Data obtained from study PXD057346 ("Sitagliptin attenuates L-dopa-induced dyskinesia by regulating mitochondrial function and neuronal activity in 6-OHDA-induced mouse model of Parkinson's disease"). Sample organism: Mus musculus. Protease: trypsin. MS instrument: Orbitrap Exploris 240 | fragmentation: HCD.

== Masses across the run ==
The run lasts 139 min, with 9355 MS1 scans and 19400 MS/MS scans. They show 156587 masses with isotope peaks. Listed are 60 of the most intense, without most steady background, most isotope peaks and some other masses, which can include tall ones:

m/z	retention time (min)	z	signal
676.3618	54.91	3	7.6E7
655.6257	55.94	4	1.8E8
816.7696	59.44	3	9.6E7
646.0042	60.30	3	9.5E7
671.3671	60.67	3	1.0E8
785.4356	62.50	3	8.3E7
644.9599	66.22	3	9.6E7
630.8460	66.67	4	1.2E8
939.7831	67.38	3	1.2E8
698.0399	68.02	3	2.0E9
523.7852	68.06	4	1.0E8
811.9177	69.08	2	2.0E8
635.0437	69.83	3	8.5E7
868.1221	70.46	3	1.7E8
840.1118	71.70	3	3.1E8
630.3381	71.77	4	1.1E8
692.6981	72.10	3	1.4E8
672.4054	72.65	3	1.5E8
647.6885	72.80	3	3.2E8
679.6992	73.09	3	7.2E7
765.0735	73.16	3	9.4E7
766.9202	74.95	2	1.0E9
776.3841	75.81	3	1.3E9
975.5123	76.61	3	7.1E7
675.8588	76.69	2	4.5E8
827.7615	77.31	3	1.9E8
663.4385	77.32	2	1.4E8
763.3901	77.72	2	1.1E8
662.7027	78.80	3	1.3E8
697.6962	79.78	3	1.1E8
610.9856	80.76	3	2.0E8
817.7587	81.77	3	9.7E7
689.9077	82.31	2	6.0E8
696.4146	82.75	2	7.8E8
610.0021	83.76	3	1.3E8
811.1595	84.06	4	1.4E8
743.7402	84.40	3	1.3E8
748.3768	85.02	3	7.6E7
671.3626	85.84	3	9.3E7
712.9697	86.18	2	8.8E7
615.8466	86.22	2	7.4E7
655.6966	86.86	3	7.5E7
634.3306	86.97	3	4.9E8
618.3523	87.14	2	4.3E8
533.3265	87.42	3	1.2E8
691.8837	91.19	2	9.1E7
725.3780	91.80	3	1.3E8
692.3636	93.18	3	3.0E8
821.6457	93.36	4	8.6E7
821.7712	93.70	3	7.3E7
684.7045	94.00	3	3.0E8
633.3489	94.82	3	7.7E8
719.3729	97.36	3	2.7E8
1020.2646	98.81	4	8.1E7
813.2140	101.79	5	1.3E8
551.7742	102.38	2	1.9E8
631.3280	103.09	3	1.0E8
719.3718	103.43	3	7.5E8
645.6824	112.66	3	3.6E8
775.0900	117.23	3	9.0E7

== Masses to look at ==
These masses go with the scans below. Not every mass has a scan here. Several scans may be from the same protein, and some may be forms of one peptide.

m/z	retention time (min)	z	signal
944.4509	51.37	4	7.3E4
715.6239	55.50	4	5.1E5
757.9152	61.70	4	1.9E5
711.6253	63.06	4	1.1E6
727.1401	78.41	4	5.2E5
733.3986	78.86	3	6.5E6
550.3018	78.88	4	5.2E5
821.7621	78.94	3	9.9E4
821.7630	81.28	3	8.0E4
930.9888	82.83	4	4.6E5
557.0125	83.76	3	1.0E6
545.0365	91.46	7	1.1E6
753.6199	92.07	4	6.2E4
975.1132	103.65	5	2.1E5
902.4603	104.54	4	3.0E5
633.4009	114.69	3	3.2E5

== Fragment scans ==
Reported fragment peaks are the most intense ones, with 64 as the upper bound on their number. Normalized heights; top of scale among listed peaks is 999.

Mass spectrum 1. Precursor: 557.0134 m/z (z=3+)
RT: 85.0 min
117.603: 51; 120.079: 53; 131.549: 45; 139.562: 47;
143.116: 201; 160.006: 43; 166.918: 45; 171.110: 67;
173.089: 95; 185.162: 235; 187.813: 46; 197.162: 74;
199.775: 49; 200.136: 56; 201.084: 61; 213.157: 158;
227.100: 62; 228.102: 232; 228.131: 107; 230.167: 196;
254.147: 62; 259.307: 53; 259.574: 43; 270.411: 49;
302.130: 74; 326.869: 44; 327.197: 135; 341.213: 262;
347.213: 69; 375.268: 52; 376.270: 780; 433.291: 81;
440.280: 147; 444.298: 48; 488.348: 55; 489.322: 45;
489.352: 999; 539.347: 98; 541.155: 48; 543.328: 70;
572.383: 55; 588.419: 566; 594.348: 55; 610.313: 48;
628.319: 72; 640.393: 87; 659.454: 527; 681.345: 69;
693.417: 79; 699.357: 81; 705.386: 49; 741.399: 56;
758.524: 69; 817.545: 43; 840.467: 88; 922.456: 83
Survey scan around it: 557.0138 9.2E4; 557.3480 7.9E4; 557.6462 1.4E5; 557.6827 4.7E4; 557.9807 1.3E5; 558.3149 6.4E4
Matches:
  IVQVVTAEAVAVLK[TMT6plex]	almost certain
Fragment matches: 489.352: y2, 376.270: y1, 588.419: y3, 659.454: y4, 341.213: b3, 185.162: a2, 143.116: int(AV-CO), 230.167: whole tag, 213.157: b2, 440.280: b4, 327.197: int(VQV), 228.131: int(VQ), 539.347: b5, 173.089: int(TA), 840.467: b8, 640.393: b6, 693.417: b7-H2O, 302.130: int(TAE), 758.524: y5, 171.110: int(AV), 201.084: int(AE), 200.136: int(VQ-CO)

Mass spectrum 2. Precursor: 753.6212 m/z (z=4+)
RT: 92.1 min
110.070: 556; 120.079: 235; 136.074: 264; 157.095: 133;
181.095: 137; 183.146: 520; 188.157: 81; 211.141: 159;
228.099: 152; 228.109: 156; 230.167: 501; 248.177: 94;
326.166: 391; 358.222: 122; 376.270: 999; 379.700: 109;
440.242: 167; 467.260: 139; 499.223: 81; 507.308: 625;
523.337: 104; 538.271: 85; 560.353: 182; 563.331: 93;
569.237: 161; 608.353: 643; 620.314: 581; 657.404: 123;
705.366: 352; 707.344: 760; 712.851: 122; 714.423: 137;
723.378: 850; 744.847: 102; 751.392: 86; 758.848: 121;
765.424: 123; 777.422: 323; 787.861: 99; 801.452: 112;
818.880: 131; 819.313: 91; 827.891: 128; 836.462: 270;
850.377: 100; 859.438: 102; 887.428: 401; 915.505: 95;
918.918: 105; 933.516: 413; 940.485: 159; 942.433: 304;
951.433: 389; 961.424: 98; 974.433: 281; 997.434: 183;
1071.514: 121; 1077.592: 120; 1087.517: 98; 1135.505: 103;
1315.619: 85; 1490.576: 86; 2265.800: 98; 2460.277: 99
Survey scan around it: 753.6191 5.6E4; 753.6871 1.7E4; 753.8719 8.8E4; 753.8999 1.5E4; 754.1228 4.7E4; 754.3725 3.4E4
Matches:
  [TMT6plex]-QFDSPM[Oxidation]PSPFHGGSFTLPLDTMK[TMT6plex]	almost certain
Fragment matches: 376.270: y1, 723.378: y4, 707.344: b4, 608.353: y3, 507.308: y2, 620.314: b3, 110.070: imm. H, 183.146: int(LP-CO), 230.167: whole tag, 933.516: y6, 887.428: b6-CH4SO, 326.166: int(PLD), 951.433: b6, 705.366: y4-H2O, 974.433: b16-H2O²⁺, 836.462: y5, 120.079: imm. F, 211.141: int(LP), 467.260: y6²⁺, 358.222: b1, 1071.514: b8-CH4SO, 758.848: b11²⁺, 1135.505: b8, 850.377: b14-H2O²⁺, 915.505: y6-H2O

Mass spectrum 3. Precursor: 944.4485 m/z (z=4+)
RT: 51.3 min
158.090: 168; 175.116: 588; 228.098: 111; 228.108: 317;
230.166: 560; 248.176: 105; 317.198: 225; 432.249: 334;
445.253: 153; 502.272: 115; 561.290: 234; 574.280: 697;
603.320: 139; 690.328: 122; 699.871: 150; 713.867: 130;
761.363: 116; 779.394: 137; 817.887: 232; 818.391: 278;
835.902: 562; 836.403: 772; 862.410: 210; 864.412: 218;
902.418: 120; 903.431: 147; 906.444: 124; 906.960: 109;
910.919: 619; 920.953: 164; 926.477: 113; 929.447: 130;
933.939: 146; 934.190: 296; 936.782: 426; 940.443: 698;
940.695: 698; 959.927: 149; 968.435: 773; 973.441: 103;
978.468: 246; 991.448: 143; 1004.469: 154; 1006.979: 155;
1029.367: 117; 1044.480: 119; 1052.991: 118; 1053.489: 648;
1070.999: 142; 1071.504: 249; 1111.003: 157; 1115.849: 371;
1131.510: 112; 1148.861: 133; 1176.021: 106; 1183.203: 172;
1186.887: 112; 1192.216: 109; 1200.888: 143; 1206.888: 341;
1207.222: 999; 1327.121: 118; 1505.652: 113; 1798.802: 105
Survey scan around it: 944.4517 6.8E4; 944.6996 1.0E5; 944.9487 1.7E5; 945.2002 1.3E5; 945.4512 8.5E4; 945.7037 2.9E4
Matches:
  [TMT6plex]-SQGTYSDTK[TMT6plex]EN[Deamidated]GINGELTSADRETAEEVSAR	highly likely
Fragment matches: 968.435: b7, 836.403: b11²⁺ isotope, 940.443: a7, 574.280: y10²⁺, 910.919: y17²⁺, 175.116: y1, 835.902: b11²⁺, 230.166: whole tag, 432.249: y4, 818.391: y15²⁺ isotope, 1071.504: b16²⁺ isotope, 561.290: y5, 817.887: y15²⁺, 317.198: b1, 864.412: b12²⁺, 862.410: y8, 158.090: y1-NH3, 920.953: b13²⁺, 445.253: b2, 991.448: y9, 1200.888: b30³⁺, 1070.999: b16²⁺, 603.320: b4, 713.867: b9²⁺, 690.328: y6, 1044.480: y20-NH3²⁺, 1052.991: y20²⁺, 761.363: y7, 502.272: b3, 973.441: y9-H2O

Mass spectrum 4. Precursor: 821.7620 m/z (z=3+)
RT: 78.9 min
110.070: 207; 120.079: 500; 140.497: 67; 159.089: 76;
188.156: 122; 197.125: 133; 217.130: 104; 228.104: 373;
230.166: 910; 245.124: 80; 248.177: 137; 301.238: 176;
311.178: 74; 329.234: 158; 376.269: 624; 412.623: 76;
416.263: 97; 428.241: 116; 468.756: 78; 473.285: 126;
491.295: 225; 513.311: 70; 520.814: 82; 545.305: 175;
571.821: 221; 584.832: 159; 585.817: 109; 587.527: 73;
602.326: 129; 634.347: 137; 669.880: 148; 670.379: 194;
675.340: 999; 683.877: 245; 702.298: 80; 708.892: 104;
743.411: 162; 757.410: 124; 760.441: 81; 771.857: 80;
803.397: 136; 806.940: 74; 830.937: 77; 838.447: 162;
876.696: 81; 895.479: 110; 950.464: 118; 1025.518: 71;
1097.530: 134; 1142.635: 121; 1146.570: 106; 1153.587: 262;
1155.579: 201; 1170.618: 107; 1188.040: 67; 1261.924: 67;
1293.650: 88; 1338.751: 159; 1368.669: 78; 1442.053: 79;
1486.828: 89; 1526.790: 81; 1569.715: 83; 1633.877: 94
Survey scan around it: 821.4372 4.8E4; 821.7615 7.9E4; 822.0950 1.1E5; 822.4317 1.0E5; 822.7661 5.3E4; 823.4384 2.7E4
Matches:
  [TMT6plex]-VSEGPRPFAPVFFQS[Dehydrated]DDK[TMT6plex]	about even
  [TMT6plex]-VSEGPRPFAPVFFQSD[Dehydrated]DK[TMT6plex]	less likely
  [TMT6plex]-VSEGPRPFAPVFFQSDD[Dehydrated]K[TMT6plex]	less likely
Fragment matches (top candidate): 675.340: y4, 230.166: whole tag, 376.269: y1, 120.079: imm. F, 683.877: b11²⁺, 491.295: y2, 301.238: a1, 545.305: b3, 838.447: b6-NH3, 329.234: b1, 634.347: b10²⁺, 803.397: y5, 1097.530: y7, 197.125: int(PV), 602.326: b4, 473.285: y2-H2O, 757.410: b12²⁺, 950.464: y6, 428.241: b6²⁺, 585.817: b9²⁺, 217.130: int(PF-CO), 416.263: b2, 1293.650: y9, 245.124: int(PF), 830.937: b13²⁺, 311.178: int(GPR)

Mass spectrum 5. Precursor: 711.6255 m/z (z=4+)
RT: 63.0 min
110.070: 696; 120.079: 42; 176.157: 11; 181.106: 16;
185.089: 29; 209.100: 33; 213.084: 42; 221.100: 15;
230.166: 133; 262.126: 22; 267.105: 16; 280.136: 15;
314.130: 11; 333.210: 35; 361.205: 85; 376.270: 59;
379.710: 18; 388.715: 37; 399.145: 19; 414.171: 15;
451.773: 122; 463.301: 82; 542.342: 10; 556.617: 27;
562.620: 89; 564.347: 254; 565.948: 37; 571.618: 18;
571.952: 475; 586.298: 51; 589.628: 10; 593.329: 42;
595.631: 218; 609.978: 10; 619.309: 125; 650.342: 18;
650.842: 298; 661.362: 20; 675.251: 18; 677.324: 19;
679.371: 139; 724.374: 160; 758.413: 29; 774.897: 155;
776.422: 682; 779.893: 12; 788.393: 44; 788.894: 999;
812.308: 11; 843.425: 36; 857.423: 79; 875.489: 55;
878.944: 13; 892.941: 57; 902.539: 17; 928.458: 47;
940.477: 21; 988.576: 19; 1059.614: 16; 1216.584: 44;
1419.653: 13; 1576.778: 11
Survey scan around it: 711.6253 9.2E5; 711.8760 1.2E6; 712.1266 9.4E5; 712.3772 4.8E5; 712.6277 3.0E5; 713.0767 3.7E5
Matches:
  [TMT6plex]-MPSK[TMT6plex]PGEDFEHAALVPDTSK[TMT6plex]	almost certain
Fragment matches: 788.894: b10²⁺, 110.070: imm. H, 776.422: y5, 571.952: b11³⁺, 650.842: b8²⁺, 564.347: y3, 595.631: b12³⁺, 724.374: b9²⁺, 679.371: y4, 230.166: whole tag, 619.309: b13³⁺, 451.773: b4²⁺, 361.205: b1, 463.301: y2, 857.423: b11²⁺, 376.270: y1, 892.941: b12²⁺, 875.489: y6, 928.458: b13²⁺, 213.084: int(PD), 593.329: b7²⁺, 120.079: imm. F, 388.715: y5²⁺, 333.210: a1, 209.100: int(HA), 185.089: int(PS), 758.413: y5-H2O, 661.362: y4-H2O, 399.145: int(PGED), 988.576: y7, 379.710: y5-H2O²⁺, 675.251: int(PGEDFE), 902.539: b4, 267.105: int(EH), 181.106: int(HA-CO), 1059.614: y8, 280.136: int(HAA), 414.171: int(FEH), 779.893: b10-H2O²⁺, 314.130: int(PDT), 1576.778: b10, 542.342: int(PSK[TMT6plex])

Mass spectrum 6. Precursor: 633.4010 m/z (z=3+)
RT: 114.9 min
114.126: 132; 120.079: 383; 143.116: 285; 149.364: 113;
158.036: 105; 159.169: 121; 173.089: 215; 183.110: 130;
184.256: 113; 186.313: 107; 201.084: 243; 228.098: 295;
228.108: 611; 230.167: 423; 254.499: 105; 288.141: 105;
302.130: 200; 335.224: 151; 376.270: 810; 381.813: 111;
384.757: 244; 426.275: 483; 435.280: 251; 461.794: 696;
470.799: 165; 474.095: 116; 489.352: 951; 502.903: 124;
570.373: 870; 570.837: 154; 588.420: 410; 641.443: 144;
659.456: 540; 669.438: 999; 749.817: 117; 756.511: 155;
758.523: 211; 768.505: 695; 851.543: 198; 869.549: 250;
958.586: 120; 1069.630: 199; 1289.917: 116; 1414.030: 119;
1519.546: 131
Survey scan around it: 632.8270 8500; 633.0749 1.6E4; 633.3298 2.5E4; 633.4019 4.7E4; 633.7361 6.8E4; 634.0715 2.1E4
Relative to scan 1, the neutral mass is about 229.16 Da heavier. Shared peaks include scan 1's y1, y2, y3, y4 and y5. Moved by the same mass: that scan's b3 to 570.373, b4 to 669.438, b5 to 768.505, b6 to 869.549, b8 to 1069.630.
Matches:
  [TMT6plex]-IVQVVTAEAVAVLK[TMT6plex]	almost certain
Fragment matches: 669.438: b4, 489.352: y2, 570.373: b3, 376.270: y1, 768.505: b5, 659.456: y4, 230.167: whole tag, 588.420: y3, 869.549: b6, 201.084: int(AE), 173.089: int(TA), 758.523: y5, 302.130: int(TAE), 1069.630: b8, 851.543: b6-H2O, 470.799: y7-H2O²⁺, 641.443: y4-H2O

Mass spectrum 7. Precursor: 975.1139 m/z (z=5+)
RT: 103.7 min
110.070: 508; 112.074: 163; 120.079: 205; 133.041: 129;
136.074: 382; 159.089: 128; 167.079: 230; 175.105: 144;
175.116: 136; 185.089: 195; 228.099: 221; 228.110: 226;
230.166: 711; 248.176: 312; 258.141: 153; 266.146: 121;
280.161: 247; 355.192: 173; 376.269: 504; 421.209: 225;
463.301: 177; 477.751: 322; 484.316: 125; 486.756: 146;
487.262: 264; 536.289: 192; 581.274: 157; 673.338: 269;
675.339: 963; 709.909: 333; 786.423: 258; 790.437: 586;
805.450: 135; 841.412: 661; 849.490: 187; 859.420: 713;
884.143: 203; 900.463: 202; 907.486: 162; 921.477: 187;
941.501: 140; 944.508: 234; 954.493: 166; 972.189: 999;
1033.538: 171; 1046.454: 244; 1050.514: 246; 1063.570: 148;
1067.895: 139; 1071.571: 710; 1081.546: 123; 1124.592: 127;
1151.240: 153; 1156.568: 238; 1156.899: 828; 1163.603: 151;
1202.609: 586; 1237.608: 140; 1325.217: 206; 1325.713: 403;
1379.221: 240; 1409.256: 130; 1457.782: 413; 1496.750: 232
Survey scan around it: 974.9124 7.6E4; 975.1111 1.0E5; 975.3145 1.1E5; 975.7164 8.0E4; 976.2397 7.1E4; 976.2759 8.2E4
Matches:
  [TMT6plex]-QSTEPSIVMPSIGLSAEPPAPK[TMT6plex]EPK[TMT6plex]DWFIEMPTESK[TMT6plex] isolated at M+1	almost certain
Fragment matches: 972.189: y19³⁺, 675.339: b4, 859.420: b6, 230.166: whole tag, 1071.571: b8, 841.412: b6-H2O, 1202.609: b9, 790.437: y5, 376.269: y1, 1457.782: y19²⁺, 1325.713: y16²⁺ isotope, 1050.514: y7, 1496.750: y10, 167.079: int(PS-H2O), 1325.217: y16²⁺, 120.079: imm. F, 185.089: int(PS), 921.477: y6, 849.490: int(PPAPK[TMT6plex]E), 463.301: y2, 355.192: int(PSIG), 1033.538: y13²⁺, 954.493: b7-H2O, 907.486: y17³⁺, 258.141: int(SIG), 1163.603: y8, 1067.895: y22³⁺, 1409.256: y18²⁺, 159.089: imm. W, 1124.592: y24³⁺, 266.146: int(PPA)

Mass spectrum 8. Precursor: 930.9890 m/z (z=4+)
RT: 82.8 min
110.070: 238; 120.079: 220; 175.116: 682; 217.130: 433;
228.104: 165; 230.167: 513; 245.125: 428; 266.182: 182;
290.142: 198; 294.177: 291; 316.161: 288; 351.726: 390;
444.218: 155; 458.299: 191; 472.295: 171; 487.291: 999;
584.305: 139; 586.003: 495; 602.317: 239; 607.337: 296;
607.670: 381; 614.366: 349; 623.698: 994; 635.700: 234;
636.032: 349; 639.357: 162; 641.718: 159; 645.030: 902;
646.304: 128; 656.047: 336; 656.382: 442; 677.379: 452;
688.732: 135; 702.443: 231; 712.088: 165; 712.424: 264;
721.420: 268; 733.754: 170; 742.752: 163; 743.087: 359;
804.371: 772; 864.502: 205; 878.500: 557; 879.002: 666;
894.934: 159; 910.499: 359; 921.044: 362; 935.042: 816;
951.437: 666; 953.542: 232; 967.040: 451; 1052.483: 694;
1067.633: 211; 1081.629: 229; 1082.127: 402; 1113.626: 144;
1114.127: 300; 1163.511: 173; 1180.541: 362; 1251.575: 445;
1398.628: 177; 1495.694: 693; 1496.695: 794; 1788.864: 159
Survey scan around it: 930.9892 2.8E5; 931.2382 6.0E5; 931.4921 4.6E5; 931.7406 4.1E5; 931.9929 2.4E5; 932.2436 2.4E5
Matches:
  [TMT6plex]-K[TMT6plex]DLQGM[Oxidation]EGEK[TMT6plex]LPPVPFAQTFGTNLEDR	almost certain
Fragment matches: 645.030: b11³⁺, 1496.695: y13 isotope, 804.371: y7, 1052.483: y9, 1495.694: y13, 175.116: y1, 951.437: y8, 230.167: whole tag, 677.379: b12³⁺, 967.040: b11²⁺, 1251.575: y11, 351.726: b2²⁺, 607.670: b10³⁺ isotope, 1180.541: y10, 910.499: b10²⁺, 743.087: b14³⁺ isotope, 1114.127: b14²⁺ isotope, 607.337: b10³⁺, 294.177: int(PPV), 316.161: int(PFA), 702.443: b2, 120.079: imm. F, 290.142: y2, 1163.511: y10-NH3, 472.295: b4²⁺, 742.752: b14³⁺, 894.934: y16²⁺, 1788.864: y16, 444.218: int(PFAQ), 1113.626: b14²⁺, 646.304: y5

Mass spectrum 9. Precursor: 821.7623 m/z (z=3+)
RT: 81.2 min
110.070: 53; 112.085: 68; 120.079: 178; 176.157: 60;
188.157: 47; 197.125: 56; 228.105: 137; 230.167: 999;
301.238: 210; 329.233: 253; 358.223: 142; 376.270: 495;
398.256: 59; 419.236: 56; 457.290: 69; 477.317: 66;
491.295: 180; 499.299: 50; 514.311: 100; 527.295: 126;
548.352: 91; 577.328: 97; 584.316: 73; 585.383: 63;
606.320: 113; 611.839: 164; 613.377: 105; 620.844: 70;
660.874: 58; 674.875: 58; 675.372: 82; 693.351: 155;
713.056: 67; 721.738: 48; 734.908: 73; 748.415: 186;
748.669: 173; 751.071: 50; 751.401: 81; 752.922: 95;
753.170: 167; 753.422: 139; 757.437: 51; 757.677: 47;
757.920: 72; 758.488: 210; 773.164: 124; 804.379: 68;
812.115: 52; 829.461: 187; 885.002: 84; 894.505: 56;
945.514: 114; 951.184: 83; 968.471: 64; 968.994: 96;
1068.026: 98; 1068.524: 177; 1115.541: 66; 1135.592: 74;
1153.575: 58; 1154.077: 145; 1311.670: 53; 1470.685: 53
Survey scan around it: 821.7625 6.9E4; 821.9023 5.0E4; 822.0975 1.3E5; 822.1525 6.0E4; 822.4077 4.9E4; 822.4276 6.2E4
Matches:
  [TMT6plex]-VS[Dehydrated]EGPRPFAPVFFQSDDK[TMT6plex]	more likely than not
  [TMT6plex]-VSE[Dehydrated]GPRPFAPVFFQSDDK[TMT6plex]	less likely
Fragment matches (top candidate): 230.167: whole tag, 376.270: y1, 329.233: b1, 301.238: a1, 491.295: y2, 120.079: imm. F, 1068.524: y17²⁺ isotope, 693.351: y4, 527.295: b3, 606.320: y3, 1068.026: y17²⁺, 968.994: y15²⁺, 675.372: b11²⁺ isotope, 1135.592: b9-NH3, 584.316: b4, 112.085: imm. R-NH3, 804.379: y5-NH3, 1115.541: y7, 968.471: y6, 398.256: b2, 674.875: b11²⁺, 419.236: b6²⁺, 1311.670: y9, 499.299: a3

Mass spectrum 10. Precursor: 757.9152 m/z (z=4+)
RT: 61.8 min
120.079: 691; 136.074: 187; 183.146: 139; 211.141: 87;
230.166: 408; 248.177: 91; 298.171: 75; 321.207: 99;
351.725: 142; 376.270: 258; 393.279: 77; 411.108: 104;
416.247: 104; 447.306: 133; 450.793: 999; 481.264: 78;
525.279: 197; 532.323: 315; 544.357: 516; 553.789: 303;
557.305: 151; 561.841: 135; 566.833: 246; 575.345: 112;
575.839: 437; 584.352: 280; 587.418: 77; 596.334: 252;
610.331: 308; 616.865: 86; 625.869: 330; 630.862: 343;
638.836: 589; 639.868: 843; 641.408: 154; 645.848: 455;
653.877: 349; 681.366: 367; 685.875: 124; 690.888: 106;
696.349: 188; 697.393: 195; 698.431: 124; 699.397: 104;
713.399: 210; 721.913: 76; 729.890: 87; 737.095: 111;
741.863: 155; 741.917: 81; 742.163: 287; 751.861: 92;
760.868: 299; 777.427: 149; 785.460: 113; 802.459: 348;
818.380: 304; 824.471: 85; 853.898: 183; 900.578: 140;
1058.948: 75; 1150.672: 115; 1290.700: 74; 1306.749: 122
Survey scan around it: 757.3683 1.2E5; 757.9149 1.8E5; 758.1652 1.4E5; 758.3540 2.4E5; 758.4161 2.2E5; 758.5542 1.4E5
Matches:
  [TMT6plex]-K[TMT6plex]DEW[Dioxidation]GLAAPISPGPLTPM[Oxidation]REK[TMT6plex]	more likely than not
  [TMT6plex]-K[TMT6plex]DEW[Dioxidation]GLAAPISP[Oxidation]GPLTPMREK[TMT6plex]	less likely
Fragment matches (top candidate): 645.848: b7²⁺, 230.166: whole tag, 681.366: b8²⁺, 653.877: y10-CH4SO²⁺, 610.331: b6²⁺, 553.789: b5²⁺, 376.270: y1, 525.279: b4²⁺, 777.427: b10-H2O²⁺, 351.725: b2²⁺, 685.875: y10²⁺, 1306.749: y10-CH4SO, 416.247: b3²⁺, 729.890: b9²⁺, 741.917: precursor-CH4SO⁴⁺, 587.418: b1, 1290.700: b7

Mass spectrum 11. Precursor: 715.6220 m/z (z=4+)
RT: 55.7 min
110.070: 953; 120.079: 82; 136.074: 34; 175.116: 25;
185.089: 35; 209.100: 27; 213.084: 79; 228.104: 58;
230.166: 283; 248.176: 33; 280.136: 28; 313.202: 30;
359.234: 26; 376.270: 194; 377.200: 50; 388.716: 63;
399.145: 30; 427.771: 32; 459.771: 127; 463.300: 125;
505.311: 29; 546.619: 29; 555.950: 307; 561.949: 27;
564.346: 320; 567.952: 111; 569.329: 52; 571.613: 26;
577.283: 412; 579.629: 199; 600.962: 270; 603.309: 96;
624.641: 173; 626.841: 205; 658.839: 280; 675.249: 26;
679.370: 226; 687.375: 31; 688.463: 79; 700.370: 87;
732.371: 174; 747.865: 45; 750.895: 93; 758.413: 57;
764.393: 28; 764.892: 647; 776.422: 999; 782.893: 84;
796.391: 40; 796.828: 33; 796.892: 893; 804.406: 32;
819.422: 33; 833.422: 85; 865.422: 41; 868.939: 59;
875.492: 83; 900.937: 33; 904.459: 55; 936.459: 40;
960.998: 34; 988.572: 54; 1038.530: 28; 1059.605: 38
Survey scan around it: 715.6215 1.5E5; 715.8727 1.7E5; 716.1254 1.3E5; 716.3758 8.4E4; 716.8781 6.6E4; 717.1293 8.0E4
Against scan 5, this peptide measures about 15.99 Da heavier. The peaks in common include that scan's y2, y3, y4, y5, y5²⁺, y6, y7 and y8. Shifted by that mass, divided by the ion's charge: scan 5's b1 to 377.200, b4²⁺ to 459.771, b8²⁺ to 658.839, b9²⁺ to 732.371, b10²⁺ to 796.892.
Matches:
  [TMT6plex]-M[Oxidation]PSK[TMT6plex]PGEDFEHAALVPDTSK[TMT6plex]	almost certain
Fragment matches: 776.422: y5, 110.070: imm. H, 796.892: b10²⁺, 577.283: b11³⁺, 564.346: y3, 230.166: whole tag, 658.839: b8²⁺, 600.962: b12³⁺, 679.370: y4, 376.270: y1, 732.371: b9²⁺, 624.641: b13³⁺, 459.771: b4²⁺, 463.300: y2, 875.492: y6, 120.079: imm. F, 213.084: int(PD), 388.716: y5²⁺, 758.413: y5-H2O, 988.572: y7, 377.200: b1, 865.422: b11²⁺, 936.459: b13²⁺, 1059.605: y8, 185.089: int(PS), 900.937: b12²⁺, 399.145: int(PGED), 280.136: int(HAA), 209.100: int(HA), 675.249: int(PGEDFE)

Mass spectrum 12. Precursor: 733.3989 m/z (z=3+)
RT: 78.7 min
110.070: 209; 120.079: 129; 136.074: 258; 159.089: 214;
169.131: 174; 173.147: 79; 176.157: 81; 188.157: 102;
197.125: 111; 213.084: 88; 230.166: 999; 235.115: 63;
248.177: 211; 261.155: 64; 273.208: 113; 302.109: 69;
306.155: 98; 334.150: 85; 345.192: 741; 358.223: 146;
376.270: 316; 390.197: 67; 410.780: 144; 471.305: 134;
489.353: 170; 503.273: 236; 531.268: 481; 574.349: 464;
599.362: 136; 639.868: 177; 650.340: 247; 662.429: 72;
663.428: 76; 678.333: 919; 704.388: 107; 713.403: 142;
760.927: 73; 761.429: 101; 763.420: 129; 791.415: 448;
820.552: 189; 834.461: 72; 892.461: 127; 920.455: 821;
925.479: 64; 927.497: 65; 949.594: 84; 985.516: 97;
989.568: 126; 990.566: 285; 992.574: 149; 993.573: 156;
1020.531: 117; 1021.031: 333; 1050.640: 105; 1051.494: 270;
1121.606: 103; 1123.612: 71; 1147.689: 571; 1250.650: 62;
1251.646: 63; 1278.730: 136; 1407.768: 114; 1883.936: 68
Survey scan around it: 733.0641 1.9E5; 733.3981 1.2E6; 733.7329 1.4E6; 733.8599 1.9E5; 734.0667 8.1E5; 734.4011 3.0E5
Matches:
  [TMT6plex]-DWFIEMPTESK[TMT6plex]K[TMT6plex]	almost certain
Fragment matches: 230.166: whole tag, 678.333: b3, 920.455: b5, 345.192: b1, 1147.689: y6, 531.268: b2, 574.349: y6²⁺, 791.415: b4, 376.270: y1, 1051.494: b6, 650.340: a3, 503.273: a2, 159.089: imm. W, 820.552: y3, 639.868: y7²⁺, 410.780: y3²⁺, 1278.730: y7, 120.079: imm. F, 763.420: a4, 892.461: a5, 1407.768: y8, 704.388: y8²⁺, 1050.640: y5, 761.429: y9²⁺ isotope, 306.155: int(WF-CO), 334.150: int(WF), 949.594: y4, 760.927: y9²⁺, 834.461: y10²⁺, 390.197: int(FIE), 927.497: y11²⁺, 261.155: int(FI)

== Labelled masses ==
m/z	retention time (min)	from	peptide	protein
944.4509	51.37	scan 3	[TMT6plex]-SQGTYSDTK[TMT6plex]EN[Deamidated]GINGELTSADRETAEEVSAR	Map2
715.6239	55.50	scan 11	[TMT6plex]-M[Oxidation]PSK[TMT6plex]PGEDFEHAALVPDTSK[TMT6plex]	Map2
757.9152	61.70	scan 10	[TMT6plex]-K[TMT6plex]DEW[Dioxidation]GLAAPISPGPLTPM[Oxidation]REK[TMT6plex] (site uncertain)	Map2
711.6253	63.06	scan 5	[TMT6plex]-MPSK[TMT6plex]PGEDFEHAALVPDTSK[TMT6plex]	Map2
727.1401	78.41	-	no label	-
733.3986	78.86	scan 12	[TMT6plex]-DWFIEMPTESK[TMT6plex]K[TMT6plex]	Map2
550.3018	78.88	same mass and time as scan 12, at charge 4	[TMT6plex]-DWFIEMPTESK[TMT6plex]K[TMT6plex]	Map2
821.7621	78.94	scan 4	[TMT6plex]-VSEGPRPFAPVFFQS[Dehydrated]DDK[TMT6plex] (site uncertain)	Map2
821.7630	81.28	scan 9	[TMT6plex]-VS[Dehydrated]EGPRPFAPVFFQSDDK[TMT6plex] (site uncertain)	Map2
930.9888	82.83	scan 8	[TMT6plex]-K[TMT6plex]DLQGM[Oxidation]EGEK[TMT6plex]LPPVPFAQTFGTNLEDR	Map2
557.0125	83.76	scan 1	IVQVVTAEAVAVLK[TMT6plex]	Map2
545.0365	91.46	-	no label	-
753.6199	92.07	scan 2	[TMT6plex]-QFDSPM[Oxidation]PSPFHGGSFTLPLDTMK[TMT6plex]	Map2
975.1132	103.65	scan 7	[TMT6plex]-QSTEPSIVMPSIGLSAEPPAPK[TMT6plex]EPK[TMT6plex]DWFIEMPTESK[TMT6plex] isolated at M+1	Map2
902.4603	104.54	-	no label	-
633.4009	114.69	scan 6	[TMT6plex]-IVQVVTAEAVAVLK[TMT6plex]	Map2

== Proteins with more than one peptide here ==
- Scans 1, 2, 3, 4, 5, 6, 7, 8, 9, 10, 11 and 12: 9 peptides of Microtubule-associated protein 2 (Map2, P20357). These scans cover residues 63-107, 184-203, 209-235, 237-293, 306-328 and 332-349 of its 1828 residues.